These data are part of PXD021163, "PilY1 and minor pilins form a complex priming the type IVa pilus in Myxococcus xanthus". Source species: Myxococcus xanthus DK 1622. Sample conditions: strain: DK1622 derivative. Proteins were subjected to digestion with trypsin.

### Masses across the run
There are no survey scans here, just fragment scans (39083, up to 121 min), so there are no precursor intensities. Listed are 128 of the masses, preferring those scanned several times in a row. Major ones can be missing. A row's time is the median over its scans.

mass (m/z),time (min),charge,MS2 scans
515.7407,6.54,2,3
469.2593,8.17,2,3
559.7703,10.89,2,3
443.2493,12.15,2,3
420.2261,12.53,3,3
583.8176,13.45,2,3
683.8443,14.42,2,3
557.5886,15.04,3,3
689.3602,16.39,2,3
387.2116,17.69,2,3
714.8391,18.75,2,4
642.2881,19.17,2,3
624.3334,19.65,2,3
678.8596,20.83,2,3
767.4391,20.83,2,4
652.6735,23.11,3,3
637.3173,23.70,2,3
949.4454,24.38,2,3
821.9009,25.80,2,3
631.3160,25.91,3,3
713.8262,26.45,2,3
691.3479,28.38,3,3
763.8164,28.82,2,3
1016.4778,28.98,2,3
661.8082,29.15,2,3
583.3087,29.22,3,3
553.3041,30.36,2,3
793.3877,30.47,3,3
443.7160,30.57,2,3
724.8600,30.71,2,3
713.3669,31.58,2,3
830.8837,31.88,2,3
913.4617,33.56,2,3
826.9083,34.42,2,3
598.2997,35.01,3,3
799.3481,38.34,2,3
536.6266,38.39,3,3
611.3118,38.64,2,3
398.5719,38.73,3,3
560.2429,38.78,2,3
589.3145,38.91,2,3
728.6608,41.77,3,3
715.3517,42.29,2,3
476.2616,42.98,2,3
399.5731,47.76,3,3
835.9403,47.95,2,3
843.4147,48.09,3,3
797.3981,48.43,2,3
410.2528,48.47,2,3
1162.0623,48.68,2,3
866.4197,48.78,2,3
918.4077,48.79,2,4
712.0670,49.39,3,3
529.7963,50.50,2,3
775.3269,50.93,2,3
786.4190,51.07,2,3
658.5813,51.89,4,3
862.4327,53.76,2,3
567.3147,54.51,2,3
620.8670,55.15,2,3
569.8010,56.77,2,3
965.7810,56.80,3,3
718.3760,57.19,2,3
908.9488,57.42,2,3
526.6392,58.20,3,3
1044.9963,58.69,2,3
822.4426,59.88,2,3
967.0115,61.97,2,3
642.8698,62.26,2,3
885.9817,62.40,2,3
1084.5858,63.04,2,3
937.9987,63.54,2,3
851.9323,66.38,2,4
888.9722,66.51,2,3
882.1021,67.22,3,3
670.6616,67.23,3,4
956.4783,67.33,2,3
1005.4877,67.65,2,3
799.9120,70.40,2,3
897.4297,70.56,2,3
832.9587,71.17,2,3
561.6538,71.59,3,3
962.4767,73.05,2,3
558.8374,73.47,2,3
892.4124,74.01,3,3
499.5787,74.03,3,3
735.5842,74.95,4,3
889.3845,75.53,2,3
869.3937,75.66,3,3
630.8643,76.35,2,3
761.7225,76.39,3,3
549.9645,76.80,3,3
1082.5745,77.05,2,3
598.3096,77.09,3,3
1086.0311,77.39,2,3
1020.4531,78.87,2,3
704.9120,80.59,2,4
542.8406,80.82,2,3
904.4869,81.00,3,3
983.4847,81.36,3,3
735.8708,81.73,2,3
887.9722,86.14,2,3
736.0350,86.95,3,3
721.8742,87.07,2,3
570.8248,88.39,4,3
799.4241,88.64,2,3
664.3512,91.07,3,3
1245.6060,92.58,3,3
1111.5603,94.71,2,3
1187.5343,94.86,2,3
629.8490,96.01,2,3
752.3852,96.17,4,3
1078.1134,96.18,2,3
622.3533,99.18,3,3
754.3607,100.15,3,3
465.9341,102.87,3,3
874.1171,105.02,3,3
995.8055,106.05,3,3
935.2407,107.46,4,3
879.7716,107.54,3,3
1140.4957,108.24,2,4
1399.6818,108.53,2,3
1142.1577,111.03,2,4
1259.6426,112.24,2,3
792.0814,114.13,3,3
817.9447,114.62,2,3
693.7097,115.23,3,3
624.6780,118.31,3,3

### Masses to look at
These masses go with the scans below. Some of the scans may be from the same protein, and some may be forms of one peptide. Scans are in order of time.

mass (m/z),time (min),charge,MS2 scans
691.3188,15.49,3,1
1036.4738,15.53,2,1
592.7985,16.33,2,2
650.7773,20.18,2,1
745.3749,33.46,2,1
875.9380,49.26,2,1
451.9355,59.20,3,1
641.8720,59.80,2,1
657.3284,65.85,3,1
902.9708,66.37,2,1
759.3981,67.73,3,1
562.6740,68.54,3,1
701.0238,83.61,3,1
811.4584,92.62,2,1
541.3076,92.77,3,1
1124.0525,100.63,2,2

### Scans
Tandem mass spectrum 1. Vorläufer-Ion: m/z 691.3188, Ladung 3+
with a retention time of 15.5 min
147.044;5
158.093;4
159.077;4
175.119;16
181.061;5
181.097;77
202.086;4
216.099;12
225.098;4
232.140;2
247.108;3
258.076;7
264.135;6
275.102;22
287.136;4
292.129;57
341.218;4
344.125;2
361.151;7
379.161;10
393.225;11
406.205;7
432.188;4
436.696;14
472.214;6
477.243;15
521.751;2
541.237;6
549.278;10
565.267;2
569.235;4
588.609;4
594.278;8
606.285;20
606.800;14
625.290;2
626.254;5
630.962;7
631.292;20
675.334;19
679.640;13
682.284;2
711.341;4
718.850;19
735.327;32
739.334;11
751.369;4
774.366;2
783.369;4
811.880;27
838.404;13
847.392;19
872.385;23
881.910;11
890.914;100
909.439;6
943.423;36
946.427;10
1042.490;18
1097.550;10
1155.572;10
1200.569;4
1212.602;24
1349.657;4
Assignment: YQSAGESHGLVAHEEASSGR
Confidence: 99%
Next best: none
From: non-specific serine/threonine protein kinase (MXAN_2177, Q1DAC3)
Fragment ions: {"y18++": 890.914, "b2+": 292.129, "y9+": 943.423, "y7+": 735.327, "y16++": 811.880, "y12+": 1212.602, "y8+": 872.385, "b2-NH3+": 275.102, "y6+": 606.285, "y14++": 718.850, "y13++": 675.334, "y17++": 847.392, "y10+": 1042.490, "y1+": 175.119, "y5+": 477.243, "y12++": 606.800, "y8++": 436.696, "int. QS": 216.099, "y18-H2O++": 881.910, "b3+": 379.161, "y11+": 1155.572, "y19-NH3++": 946.427, "y18+++": 594.278, "b3-H2O+": 361.151, "y4+": 406.205, "y9++": 472.214, "a2+": 264.135, "y15++": 783.369, "b12+": 1200.569, "int. GLVA": 341.218, "b4-H2O+": 432.188, "int. QSA": 287.136, "y1-NH3+": 158.093, "int. SA": 159.077, "int. SH": 225.098, "y13+": 1349.657, "y10++": 521.751, "y2+": 232.140, "y15-H2O++": 774.366, "b11++": 565.267}

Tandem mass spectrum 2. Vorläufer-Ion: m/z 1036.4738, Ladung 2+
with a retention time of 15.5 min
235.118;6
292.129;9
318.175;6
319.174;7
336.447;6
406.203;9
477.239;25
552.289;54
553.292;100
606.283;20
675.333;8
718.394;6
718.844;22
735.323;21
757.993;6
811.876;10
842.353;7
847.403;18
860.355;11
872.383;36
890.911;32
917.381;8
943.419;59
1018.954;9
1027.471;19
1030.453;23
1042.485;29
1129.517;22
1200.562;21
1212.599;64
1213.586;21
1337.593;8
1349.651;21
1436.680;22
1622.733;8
Same neutral mass as scan 1, at another charge and at about the same time. The peaks in common include scan 1's y10+, y12+, y13+, y13++, y14++, y16++, y17++ and y18++.
Assignment: YQSAGESHGLVAHEEASSGR
Confidence: 99%
Next best: none
From: non-specific serine/threonine protein kinase (MXAN_2177, Q1DAC3)
Fragment ions: {"y12+": 1212.599, "y9+": 943.419, "y8+": 872.383, "y18++": 890.911, "y10+": 1042.485, "y5+": 477.239, "b10+": 1030.453, "b11+": 1129.517, "y14++": 718.844, "y14+": 1436.680, "y13+": 1349.651, "b12+": 1200.562, "y7+": 735.323, "y6+": 606.283, "precursor-H2O++": 1027.471, "y17++": 847.403, "b8+": 860.355, "y16++": 811.876, "b2+": 292.129, "y4+": 406.203, "y13++": 675.333, "y16+": 1622.733, "b9+": 917.381, "y3+": 319.174}

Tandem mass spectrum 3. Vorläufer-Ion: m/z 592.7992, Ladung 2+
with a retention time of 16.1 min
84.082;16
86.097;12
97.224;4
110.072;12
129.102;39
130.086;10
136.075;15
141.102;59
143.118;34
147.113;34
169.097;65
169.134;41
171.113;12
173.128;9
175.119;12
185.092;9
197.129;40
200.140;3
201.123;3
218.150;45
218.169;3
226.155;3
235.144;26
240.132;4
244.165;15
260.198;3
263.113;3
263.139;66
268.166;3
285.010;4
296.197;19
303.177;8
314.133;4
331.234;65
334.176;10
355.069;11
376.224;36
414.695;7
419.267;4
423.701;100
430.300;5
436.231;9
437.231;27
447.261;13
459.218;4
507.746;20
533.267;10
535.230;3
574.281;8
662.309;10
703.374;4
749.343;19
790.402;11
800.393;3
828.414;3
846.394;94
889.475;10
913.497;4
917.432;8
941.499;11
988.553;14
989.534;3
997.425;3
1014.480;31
Assignment: AVPAPSETEGAR
Confidence: 99%
Next best: none
From: non-specific serine/threonine protein kinase (MXAN_2177, Q1DAC3)
Fragment ions: {"y8++": 423.701, "y8+": 846.394, "a2+": 143.118, "y10+": 1014.480, "y10++": 507.746, "y7+": 749.343, "y1+": 175.119, "b2+": 171.113, "y6+": 662.309, "y5+": 533.267, "y9+": 917.432, "y3+": 303.177, "y8-H2O++": 414.695, "y9++": 459.218, "int. PSE": 314.133, "b3+": 268.166}

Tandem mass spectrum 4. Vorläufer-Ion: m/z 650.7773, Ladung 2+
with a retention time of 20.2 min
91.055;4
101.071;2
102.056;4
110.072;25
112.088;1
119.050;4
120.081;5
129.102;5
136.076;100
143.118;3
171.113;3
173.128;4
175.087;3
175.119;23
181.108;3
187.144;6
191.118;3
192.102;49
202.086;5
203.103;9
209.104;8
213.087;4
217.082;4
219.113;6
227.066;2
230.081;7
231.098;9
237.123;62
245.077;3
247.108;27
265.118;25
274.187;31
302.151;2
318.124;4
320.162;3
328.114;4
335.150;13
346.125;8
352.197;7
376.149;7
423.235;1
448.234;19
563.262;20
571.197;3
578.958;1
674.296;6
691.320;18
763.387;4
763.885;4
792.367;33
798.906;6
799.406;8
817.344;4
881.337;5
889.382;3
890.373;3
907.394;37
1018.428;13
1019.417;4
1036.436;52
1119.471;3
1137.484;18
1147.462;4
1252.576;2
Assignment: YTEDTQDLC(cam)R
Confidence: 99%
Next best: none
From: TldD protein (tldD, Q1D9D5)
Fragment ions: {"immonium Y": 136.076, "a2+": 237.123, "y8+": 1036.436, "y7+": 907.394, "y6+": 792.367, "b2-H2O+": 247.108, "b2+": 265.118, "y1+": 175.119, "y4+": 563.262, "y3+": 448.234, "y5+": 691.320, "y9+": 1137.484, "y2+": 335.150, "y8-H2O+": 1018.428, "int. TE": 231.098, "int. TE-CO": 203.103, "int. TED": 346.125, "b3-H2O+": 376.149, "y5-NH3+": 674.296, "immonium E": 102.056, "int. TE-H2O": 213.087, "y8-NH3+": 1019.417, "y2-NH3+": 318.124, "int. DT": 217.082, "int. TED-H2O": 328.114, "y9-H2O+": 1119.471, "y7-NH3+": 890.373, "int. ED": 245.077, "y7-H2O+": 889.382, "immonium Q": 101.071, "int. ED-H2O": 227.066, "immonium R-NH3": 112.088}

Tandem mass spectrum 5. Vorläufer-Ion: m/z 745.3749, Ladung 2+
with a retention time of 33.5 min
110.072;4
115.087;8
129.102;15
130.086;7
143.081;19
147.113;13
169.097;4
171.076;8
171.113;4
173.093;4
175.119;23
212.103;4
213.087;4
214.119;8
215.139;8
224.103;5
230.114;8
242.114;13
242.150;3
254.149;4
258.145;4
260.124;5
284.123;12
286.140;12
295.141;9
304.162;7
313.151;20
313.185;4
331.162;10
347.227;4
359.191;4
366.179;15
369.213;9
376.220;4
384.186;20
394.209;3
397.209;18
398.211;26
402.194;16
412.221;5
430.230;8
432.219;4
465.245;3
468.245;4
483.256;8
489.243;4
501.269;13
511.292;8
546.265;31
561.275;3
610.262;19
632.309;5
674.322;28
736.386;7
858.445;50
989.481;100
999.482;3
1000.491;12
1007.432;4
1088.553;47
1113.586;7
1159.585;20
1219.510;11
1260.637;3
Assignment: AASTAVMIAQGGGAER
Confidence: 99%
Next best: none
From: TldD protein (tldD, Q1D9D5)
Fragment ions: {"y10+": 989.481, "y9+": 858.445, "y11+": 1088.553, "y6+": 546.265, "y7+": 674.322, "y1+": 175.119, "b4-H2O+": 313.151, "y12+": 1159.585, "b5-H2O+": 384.186, "b2+": 143.081, "b6+": 501.269, "int. AST-H2O": 242.114, "b4+": 331.162, "b6-H2O+": 483.256, "b3+": 230.114, "a2+": 115.087, "y2+": 304.162, "int. AST": 260.124, "b7+": 632.309, "y5+": 489.243, "int. IAQ": 313.185, "int. AV": 171.113, "int. TA": 173.093, "int. STAV": 359.191, "y4+": 432.219, "b3-H2O+": 212.103, "y13+": 1260.637}

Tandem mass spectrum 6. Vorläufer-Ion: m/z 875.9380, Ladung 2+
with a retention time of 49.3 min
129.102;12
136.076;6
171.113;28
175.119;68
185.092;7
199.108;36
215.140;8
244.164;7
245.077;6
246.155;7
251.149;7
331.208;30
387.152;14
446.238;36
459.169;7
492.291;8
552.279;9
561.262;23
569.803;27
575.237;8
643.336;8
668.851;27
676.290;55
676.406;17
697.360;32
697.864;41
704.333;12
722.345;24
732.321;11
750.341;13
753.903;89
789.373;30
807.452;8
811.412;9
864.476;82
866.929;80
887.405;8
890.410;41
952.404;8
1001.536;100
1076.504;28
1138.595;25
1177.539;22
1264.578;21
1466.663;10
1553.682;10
Assignment: EDLGPTHHGMALFVAR
Confidence: 99%
Next best: none
From: non-specific serine/threonine protein kinase (MXAN_2177, Q1DAC3)
Fragment ions: {"y9+": 1001.536, "y14++": 753.903, "y8+": 864.476, "precursor-H2O++": 866.929, "y1+": 175.119, "y13++ M+1": 697.864, "int. PT": 199.108, "y13++": 697.360, "int. LG": 171.113, "y12++": 668.851, "y10++": 569.803, "y10+": 1138.595, "a7+": 722.345, "y6+": 676.406, "b7+": 750.341, "y15++": 811.412, "y7+": 807.452, "y4+": 492.291, "b8+": 887.405, "y2+": 246.155, "b2+": 245.077}

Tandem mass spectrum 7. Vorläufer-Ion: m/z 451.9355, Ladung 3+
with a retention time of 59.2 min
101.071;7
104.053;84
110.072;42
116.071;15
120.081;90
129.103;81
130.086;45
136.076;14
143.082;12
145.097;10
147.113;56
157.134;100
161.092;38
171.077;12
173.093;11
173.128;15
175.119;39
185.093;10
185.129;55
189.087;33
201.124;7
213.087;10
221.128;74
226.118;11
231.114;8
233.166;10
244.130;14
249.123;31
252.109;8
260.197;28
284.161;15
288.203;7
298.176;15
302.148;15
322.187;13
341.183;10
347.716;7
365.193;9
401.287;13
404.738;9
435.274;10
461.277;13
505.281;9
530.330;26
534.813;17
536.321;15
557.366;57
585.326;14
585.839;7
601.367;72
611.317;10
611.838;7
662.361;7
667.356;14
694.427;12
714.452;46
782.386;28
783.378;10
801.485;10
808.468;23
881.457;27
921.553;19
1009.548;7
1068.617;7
Assignment: LATFLNHPSILK
Confidence: 99%
Next best: none
From: non-specific serine/threonine protein kinase (MXAN_2177, Q1DAC3)
Fragment ions: {"a2+": 157.134, "immonium F": 120.081, "y1-H2O+": 129.103, "y5+": 557.366, "y1+": 147.113, "b2+": 185.129, "y1-NH3+": 130.086, "immonium H": 110.072, "y2+": 260.197, "y7+": 808.468, "y8+": 921.553, "y9++": 534.813, "int. PSI": 298.176, "y8++": 461.277, "y6+": 694.427, "int. LNH": 365.193, "y7++": 404.738, "y6++": 347.716, "y9+": 1068.617}
Further peaks fit a co-eluting peptide: MPDKVDMTIFR (3+), giving y1+ 175.119, y2+ 322.187, y3+ 435.274, y4+ 536.321, y5+ 667.356, y6+ 782.386, y7+ 881.457, y8+ 1009.548

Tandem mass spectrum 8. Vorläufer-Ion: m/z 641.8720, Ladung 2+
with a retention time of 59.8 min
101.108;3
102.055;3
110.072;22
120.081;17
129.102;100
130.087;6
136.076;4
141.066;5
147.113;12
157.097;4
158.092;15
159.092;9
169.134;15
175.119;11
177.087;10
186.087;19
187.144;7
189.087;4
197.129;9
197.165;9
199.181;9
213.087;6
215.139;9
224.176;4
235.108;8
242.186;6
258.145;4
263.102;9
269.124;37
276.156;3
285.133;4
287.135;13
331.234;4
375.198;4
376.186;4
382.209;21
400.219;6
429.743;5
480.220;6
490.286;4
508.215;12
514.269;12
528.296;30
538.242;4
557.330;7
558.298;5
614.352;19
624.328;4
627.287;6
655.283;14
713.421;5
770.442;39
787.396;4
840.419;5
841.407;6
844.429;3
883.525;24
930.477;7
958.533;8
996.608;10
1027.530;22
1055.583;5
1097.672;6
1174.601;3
Assignment: NATLIGVGPEALK
Confidence: 99%
Next best: none
From: TldD protein (tldD, Q1D9D5)
Fragment ions: {"y1-H2O+": 129.102, "y8+": 770.442, "b3-H2O+": 269.124, "y9+": 883.525, "b4-H2O+": 382.209, "b2+": 186.087, "y6+": 614.352, "a2+": 158.092, "b3+": 287.135, "y1+": 147.113, "y10+": 996.608, "y5+": 557.330, "b4+": 400.219, "y1-NH3+": 130.087, "y2-H2O+": 242.186, "y7+": 713.421, "y3+": 331.234, "immonium E": 102.055, "immonium K": 101.108}

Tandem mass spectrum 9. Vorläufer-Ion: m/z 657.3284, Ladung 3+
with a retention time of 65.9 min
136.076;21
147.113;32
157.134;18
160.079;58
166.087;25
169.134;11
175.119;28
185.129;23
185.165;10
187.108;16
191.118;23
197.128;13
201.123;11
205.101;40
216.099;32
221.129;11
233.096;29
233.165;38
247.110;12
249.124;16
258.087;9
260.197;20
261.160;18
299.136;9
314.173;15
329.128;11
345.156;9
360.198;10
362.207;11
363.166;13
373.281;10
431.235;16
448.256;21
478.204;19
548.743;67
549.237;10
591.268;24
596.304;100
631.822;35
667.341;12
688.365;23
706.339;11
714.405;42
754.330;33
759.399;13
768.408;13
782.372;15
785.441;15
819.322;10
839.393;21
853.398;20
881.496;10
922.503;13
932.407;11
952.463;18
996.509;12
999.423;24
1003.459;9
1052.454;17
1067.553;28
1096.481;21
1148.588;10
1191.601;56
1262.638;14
Assignment: MTNTFLAPGDHAPEDILK
Confidence: 99%
Next best: none
From: TldD protein (tldD, Q1D9D5)
Fragment ions: {"y11++": 596.304, "y11+": 1191.601, "y6+": 714.405, "a2+": 205.101, "y12++": 631.822, "y1+": 147.113, "b2+": 233.096, "y13++": 688.365, "y2+": 260.197, "int. PGDHA": 478.204, "y7+": 785.441, "y12+": 1262.638, "int. NTF": 363.166, "y7-NH3+": 768.408, "y8+": 922.503, "int. TFL": 362.207, "b3-H2O+": 329.128, "y3+": 373.281, "int. NTF-H2O": 345.156}

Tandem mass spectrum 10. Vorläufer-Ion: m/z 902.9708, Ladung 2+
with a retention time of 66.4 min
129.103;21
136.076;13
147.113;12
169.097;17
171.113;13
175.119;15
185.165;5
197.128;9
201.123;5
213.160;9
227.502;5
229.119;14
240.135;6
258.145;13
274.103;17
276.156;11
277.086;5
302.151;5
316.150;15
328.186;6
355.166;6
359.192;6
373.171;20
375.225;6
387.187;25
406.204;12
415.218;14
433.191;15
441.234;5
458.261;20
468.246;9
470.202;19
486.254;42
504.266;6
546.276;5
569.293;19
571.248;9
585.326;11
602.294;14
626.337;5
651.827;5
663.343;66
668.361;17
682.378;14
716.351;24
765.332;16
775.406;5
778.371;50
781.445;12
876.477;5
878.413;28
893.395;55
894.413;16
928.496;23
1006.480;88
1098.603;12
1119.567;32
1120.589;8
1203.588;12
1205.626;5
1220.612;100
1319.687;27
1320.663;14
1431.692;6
Assignment: VASDLVTIIDDGTVSSGR
Confidence: 99%
Next best: none
From: TldD protein (tldD, Q1D9D5)
Fragment ions: {"y12+": 1220.612, "y10+": 1006.480, "y7+": 663.343, "y9+": 893.395, "y8+": 778.371, "b5+": 486.254, "y11+": 1119.567, "y13+": 1319.687, "int. ASDL": 387.187, "a5+": 458.261, "b4+": 373.171, "b7-H2O+": 668.361, "int. ASD": 274.103, "int. SDL": 316.150, "y1+": 175.119, "y12-NH3++": 602.294, "int. DL": 229.119, "int. SDLV": 415.218, "b3+": 258.145, "b2+": 171.113, "b8-H2O+": 781.445, "y12-NH3+": 1203.588, "y4+": 406.204, "b6+": 585.326, "int. LV": 213.160, "b5-H2O+": 468.246, "b3-H2O+": 240.135, "b4-H2O+": 355.166, "int. DLV": 328.186, "int. VT": 201.123, "y13-NH3++": 651.827, "int. LV-CO": 185.165}

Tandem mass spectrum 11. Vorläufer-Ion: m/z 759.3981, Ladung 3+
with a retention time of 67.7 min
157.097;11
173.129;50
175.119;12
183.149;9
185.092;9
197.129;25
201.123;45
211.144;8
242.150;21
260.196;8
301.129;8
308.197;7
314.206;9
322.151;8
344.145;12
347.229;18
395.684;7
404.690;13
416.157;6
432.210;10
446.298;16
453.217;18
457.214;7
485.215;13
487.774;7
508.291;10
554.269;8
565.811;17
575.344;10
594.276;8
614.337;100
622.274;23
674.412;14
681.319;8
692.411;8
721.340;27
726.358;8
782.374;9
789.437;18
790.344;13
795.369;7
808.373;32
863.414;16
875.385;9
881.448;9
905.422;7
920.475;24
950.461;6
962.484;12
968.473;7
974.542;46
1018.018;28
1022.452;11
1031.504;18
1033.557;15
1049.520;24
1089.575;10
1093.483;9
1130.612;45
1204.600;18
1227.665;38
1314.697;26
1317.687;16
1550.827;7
Assignment: AAVPSHYHVSPPLMDVEVSLK
Confidence: 99%
Next best: none
From: TldD protein (tldD, Q1D9D5)
Fragment ions: {"y11++": 614.337, "y10+": 1130.612, "y11+": 1227.665, "y18++": 1018.018, "int. PSHYHV": 721.340, "y12+": 1314.697, "int. VP": 197.129, "y8+": 920.475, "b10+": 1049.520, "int. PSHYH": 622.274, "b3+": 242.150, "y3+": 347.229, "b10-H2O+": 1031.504, "y7+": 789.437, "y10++": 565.811, "y4+": 446.298, "b8+": 863.414, "y9+": 1033.557, "y6+": 674.412, "int. PSHY": 485.215, "b9+": 962.484, "int. DVE": 344.145, "int. PS-CO": 157.097, "y5+": 575.344, "b8++": 432.210, "int. PS": 185.092, "int. PL-CO": 183.149, "int. PSH": 322.151, "y2+": 260.196, "b7+": 726.358, "int. PL": 211.144, "int. HY": 301.129, "int. PLMD": 457.214, "y14+": 1550.827, "int. PPL": 308.197}
Further peaks fit a co-eluting peptide: TVLDDPNAALGLYR (2+), giving y1+ 175.119, b2+ 201.123, b3+ 314.206, y4+ 508.291, y6+ 692.411, y9+ 974.542, y10+ 1089.575, y11+ 1204.600, y12+ 1317.687

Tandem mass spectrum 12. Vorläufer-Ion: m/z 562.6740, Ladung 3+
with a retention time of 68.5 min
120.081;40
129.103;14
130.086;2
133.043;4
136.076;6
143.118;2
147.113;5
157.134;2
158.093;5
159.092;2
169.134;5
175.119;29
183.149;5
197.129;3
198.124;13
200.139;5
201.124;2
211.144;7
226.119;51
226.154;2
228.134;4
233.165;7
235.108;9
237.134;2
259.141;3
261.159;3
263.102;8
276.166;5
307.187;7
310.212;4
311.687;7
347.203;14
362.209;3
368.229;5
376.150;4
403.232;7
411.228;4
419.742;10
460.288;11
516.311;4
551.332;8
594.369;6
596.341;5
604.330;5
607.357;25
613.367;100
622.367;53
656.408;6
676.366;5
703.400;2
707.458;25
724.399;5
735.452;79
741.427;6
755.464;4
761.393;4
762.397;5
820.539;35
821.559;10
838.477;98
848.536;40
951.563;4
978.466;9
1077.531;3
Assignment: RPTPVALLPQPLVER
Confidence: 99%
Next best: none
From: TldD protein (tldD, Q1D9D5)
Fragment ions: {"y5+": 613.367, "y7+": 838.477, "b7+": 735.452, "b6+": 622.367, "int. PQ": 226.119, "b8+": 848.536, "a8+": 820.539, "y1+": 175.119, "a7+": 707.458, "int. PQ-CO": 198.124, "y7++": 419.742, "b5+": 551.332, "y5++": 307.187, "int. LP": 211.144, "y3+": 403.232, "b6++": 311.687, "y6+": 741.427, "a6+": 594.369, "y5-NH3+": 596.341, "int. LP-CO": 183.149, "int. PV-CO": 169.134, "b7++": 368.229, "y1-NH3+": 158.093, "y6-NH3+": 724.399, "b5++": 276.166, "y7-NH3++": 411.228, "y4+": 516.311, "int. PLV": 310.212, "y8+": 951.563, "y6-H2O++": 362.209, "int. PV": 197.129, "b2-NH3+": 237.134}

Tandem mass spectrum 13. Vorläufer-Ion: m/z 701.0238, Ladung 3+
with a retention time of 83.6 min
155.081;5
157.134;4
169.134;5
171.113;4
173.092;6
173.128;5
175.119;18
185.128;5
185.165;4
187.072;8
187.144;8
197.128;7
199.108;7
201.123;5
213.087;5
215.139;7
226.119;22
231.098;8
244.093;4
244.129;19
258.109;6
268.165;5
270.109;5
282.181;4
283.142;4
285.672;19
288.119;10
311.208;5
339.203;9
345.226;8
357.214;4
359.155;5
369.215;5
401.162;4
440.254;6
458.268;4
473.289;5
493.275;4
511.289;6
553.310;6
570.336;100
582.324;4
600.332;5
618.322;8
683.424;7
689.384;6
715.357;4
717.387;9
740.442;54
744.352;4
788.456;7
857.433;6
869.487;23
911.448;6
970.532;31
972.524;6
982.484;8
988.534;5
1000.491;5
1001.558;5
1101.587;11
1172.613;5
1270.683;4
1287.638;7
Assignment: AATLTAADVDAMTEGLPQGLR
Confidence: 99%
Next best: none
From: non-specific serine/threonine protein kinase (MXAN_2177, Q1DAC3)
Fragment ions: {"y5+": 570.336, "y7+": 740.442, "y9+": 970.532, "y8+": 869.487, "b3-H2O+": 226.119, "b3+": 244.129, "y5++": 285.672, "y1+": 175.119, "y10+": 1101.587, "int. TEG": 288.119, "b4-H2O+": 339.203, "y3+": 345.226, "int. TL-CO": 187.144, "int. TE": 231.098, "b11-H2O+": 982.484, "int. AD": 187.072, "int. TL": 215.139, "y12+": 1287.638, "y6+": 683.424, "int. TL-H2O": 197.128, "int. AAD": 258.109, "b5-H2O+": 440.254, "y5-NH3+": 553.310, "b6-H2O+": 511.289, "int. AT": 173.092, "b10-H2O+": 911.448, "int. GLP": 268.165, "int. TAAD": 359.155, "int. TE-H2O": 213.087, "y4+": 473.289, "b11+": 1000.491, "b7+": 600.332, "int. AT-H2O": 155.081, "y11+": 1172.613, "int. TEG-H2O": 270.109, "b5+": 458.268, "int. PQG": 283.142, "b8+": 715.357, "int. GL": 171.113, "b4+": 357.214, "b7-H2O+": 582.324}

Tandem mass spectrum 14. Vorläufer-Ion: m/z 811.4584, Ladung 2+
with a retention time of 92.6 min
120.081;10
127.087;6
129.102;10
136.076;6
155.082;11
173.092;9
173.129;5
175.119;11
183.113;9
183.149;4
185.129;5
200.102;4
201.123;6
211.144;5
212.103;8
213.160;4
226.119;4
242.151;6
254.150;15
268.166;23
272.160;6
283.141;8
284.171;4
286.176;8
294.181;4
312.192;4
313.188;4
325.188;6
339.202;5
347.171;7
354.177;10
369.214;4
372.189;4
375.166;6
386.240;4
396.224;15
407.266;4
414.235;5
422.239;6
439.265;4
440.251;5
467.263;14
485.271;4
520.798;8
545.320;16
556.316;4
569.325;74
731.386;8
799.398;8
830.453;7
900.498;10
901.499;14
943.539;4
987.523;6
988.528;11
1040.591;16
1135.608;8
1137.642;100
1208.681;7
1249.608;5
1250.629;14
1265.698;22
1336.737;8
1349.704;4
Assignment: ATLAGAPPLVADAIWR
Confidence: 99%
Next best: none
From: non-specific serine/threonine protein kinase (MXAN_2177, Q1DAC3)
Fragment ions: {"y10+": 1137.642, "y10++": 569.325, "b3-H2O+": 268.166, "y12+": 1265.698, "y4+": 545.320, "y9+": 1040.591, "b5-H2O+": 396.224, "b6-H2O+": 467.263, "y1+": 175.119, "b2-H2O+": 155.082, "b2+": 173.092, "y13+": 1336.737, "b3+": 286.176, "y9++": 520.798, "y6+": 731.386, "y7+": 830.453, "y11+": 1208.681, "int. LAG": 242.151, "b4-H2O+": 339.202, "int. PL": 211.144, "b5+": 414.235, "int. LA": 185.129, "int. AGA": 200.102, "int. LV": 213.160, "int. PL-CO": 183.149, "b6+": 485.271, "int. PPLV": 407.266, "int. LAGA": 313.188, "y8+": 943.539, "a5+": 386.240, "int. GAP": 226.119}

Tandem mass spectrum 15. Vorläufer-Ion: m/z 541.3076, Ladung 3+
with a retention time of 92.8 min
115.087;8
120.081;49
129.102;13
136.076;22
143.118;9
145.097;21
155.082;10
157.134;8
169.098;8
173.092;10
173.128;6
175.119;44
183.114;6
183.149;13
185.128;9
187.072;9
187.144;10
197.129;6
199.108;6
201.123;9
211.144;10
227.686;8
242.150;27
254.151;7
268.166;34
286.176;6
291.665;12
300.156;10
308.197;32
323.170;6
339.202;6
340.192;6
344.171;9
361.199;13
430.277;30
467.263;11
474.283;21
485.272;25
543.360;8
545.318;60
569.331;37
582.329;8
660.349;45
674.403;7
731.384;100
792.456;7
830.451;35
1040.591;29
Same neutral mass as scan 14, in a different charge state and at about the same time. Shared peaks include scan 14's b3+, b6+, y1+, y4+, y6+, y7+, y9+ and y10++.
Assignment: ATLAGAPPLVADAIWR
Confidence: 99%
Next best: none
From: non-specific serine/threonine protein kinase (MXAN_2177, Q1DAC3)
Fragment ions: {"y6+": 731.384, "y4+": 545.318, "y5+": 660.349, "y1+": 175.119, "y10++": 569.331, "y7+": 830.451, "b3-H2O+": 268.166, "int. PPL": 308.197, "y9+": 1040.591, "int. LAG": 242.150, "b6+": 485.272, "y3+": 474.283, "a2+": 145.097, "y2+": 361.199, "int. PL-CO": 183.149, "b6-H2O+": 467.263, "b2-H2O+": 155.082, "int. DAI": 300.156, "b2+": 173.092, "int. PL": 211.144, "int. LA": 185.128, "int. AD": 187.072, "y2-NH3+": 344.171, "int. AP": 169.098, "b7+": 582.329, "int. LA-CO": 157.134, "b9+": 792.456, "b3+": 286.176, "b4-H2O+": 339.202, "int. GAPP": 323.170}

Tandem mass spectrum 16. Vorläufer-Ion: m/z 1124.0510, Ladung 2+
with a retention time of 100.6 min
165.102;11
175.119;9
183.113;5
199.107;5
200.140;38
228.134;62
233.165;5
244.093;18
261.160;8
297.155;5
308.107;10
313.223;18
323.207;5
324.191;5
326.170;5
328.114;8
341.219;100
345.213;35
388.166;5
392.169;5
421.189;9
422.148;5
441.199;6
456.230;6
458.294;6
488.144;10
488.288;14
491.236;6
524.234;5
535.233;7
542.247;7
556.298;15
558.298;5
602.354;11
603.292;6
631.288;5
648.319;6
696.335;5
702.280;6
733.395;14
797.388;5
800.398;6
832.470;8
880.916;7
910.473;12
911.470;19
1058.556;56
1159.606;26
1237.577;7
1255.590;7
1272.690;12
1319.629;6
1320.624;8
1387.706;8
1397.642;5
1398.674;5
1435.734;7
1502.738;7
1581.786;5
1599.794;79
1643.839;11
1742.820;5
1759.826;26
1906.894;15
Assignment: NLLFC(cam)PDDITPEVMGSLPTK
Confidence: 99%
Next best: none
From: non-specific serine/threonine protein kinase (MXAN_2177, Q1DAC3)
Fragment ions: {"b3+": 341.219, "y15+": 1599.794, "b2+": 228.134, "y10+": 1058.556, "a2+": 200.140, "y3+": 345.213, "y11+": 1159.606, "y16+": 1759.826, "a3+": 313.223, "y17+": 1906.894, "b4+": 488.288, "y7+": 733.395, "y12+": 1272.690, "y6+": 602.354, "int. C(cam)PDD": 488.144, "int. FC(cam)": 308.107, "int. LFC(cam)": 421.189, "int. PDD": 328.114, "y13+": 1387.706, "y8+": 832.470, "int. LF": 261.160, "int. PDDIT": 542.247, "y14+": 1502.738, "y4+": 458.294, "b5+": 648.319, "int. PDDI": 441.199, "y15++": 800.398, "b5-NH3+": 631.288, "b3-H2O+": 323.207, "int. PEV": 326.170, "b12-H2O+": 1397.642, "y15-H2O+": 1581.786, "b3-NH3+": 324.191, "int. LF-CO": 233.165, "int. TP": 199.107, "y16-NH3+": 1742.820}

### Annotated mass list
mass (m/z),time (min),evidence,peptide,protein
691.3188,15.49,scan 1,YQSAGESHGLVAHEEASSGR,non-specific serine/threonine protein kinase (Q1DAC3)
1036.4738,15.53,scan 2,YQSAGESHGLVAHEEASSGR,non-specific serine/threonine protein kinase (Q1DAC3)
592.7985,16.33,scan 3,AVPAPSETEGAR,non-specific serine/threonine protein kinase (Q1DAC3)
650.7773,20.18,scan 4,YTEDTQDLC(cam)R,tldD
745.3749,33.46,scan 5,AASTAVMIAQGGGAER,tldD
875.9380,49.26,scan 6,EDLGPTHHGMALFVAR,non-specific serine/threonine protein kinase (Q1DAC3)
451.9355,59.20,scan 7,LATFLNHPSILK,non-specific serine/threonine protein kinase (Q1DAC3)
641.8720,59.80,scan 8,NATLIGVGPEALK,tldD
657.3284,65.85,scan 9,MTNTFLAPGDHAPEDILK,tldD
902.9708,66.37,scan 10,VASDLVTIIDDGTVSSGR,tldD
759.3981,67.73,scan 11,AAVPSHYHVSPPLMDVEVSLK,tldD
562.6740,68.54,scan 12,RPTPVALLPQPLVER,tldD
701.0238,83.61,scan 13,AATLTAADVDAMTEGLPQGLR,non-specific serine/threonine protein kinase (Q1DAC3)
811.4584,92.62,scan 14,ATLAGAPPLVADAIWR,non-specific serine/threonine protein kinase (Q1DAC3)
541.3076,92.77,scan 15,ATLAGAPPLVADAIWR,non-specific serine/threonine protein kinase (Q1DAC3)
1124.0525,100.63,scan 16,NLLFC(cam)PDDITPEVMGSLPTK,non-specific serine/threonine protein kinase (Q1DAC3)

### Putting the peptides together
- Scans 1, 2, 3, 6, 7, 13, 14, 15 and 16: 7 peptides of non-specific serine/threonine protein kinase (MXAN_2177, Q1DAC3). These scans cover residues 55-70, 86-97, 111-122, 270-289, 301-337 and 352-371 of its 405 residues.
- Scans 4, 5, 8, 9, 10, 11 and 12: 7 peptides of TldD protein (tldD, Q1D9D5). These scans cover residues 23-37, 106-121, 128-148, 189-198, 299-316, 373-390 and 434-446 of its 493 residues.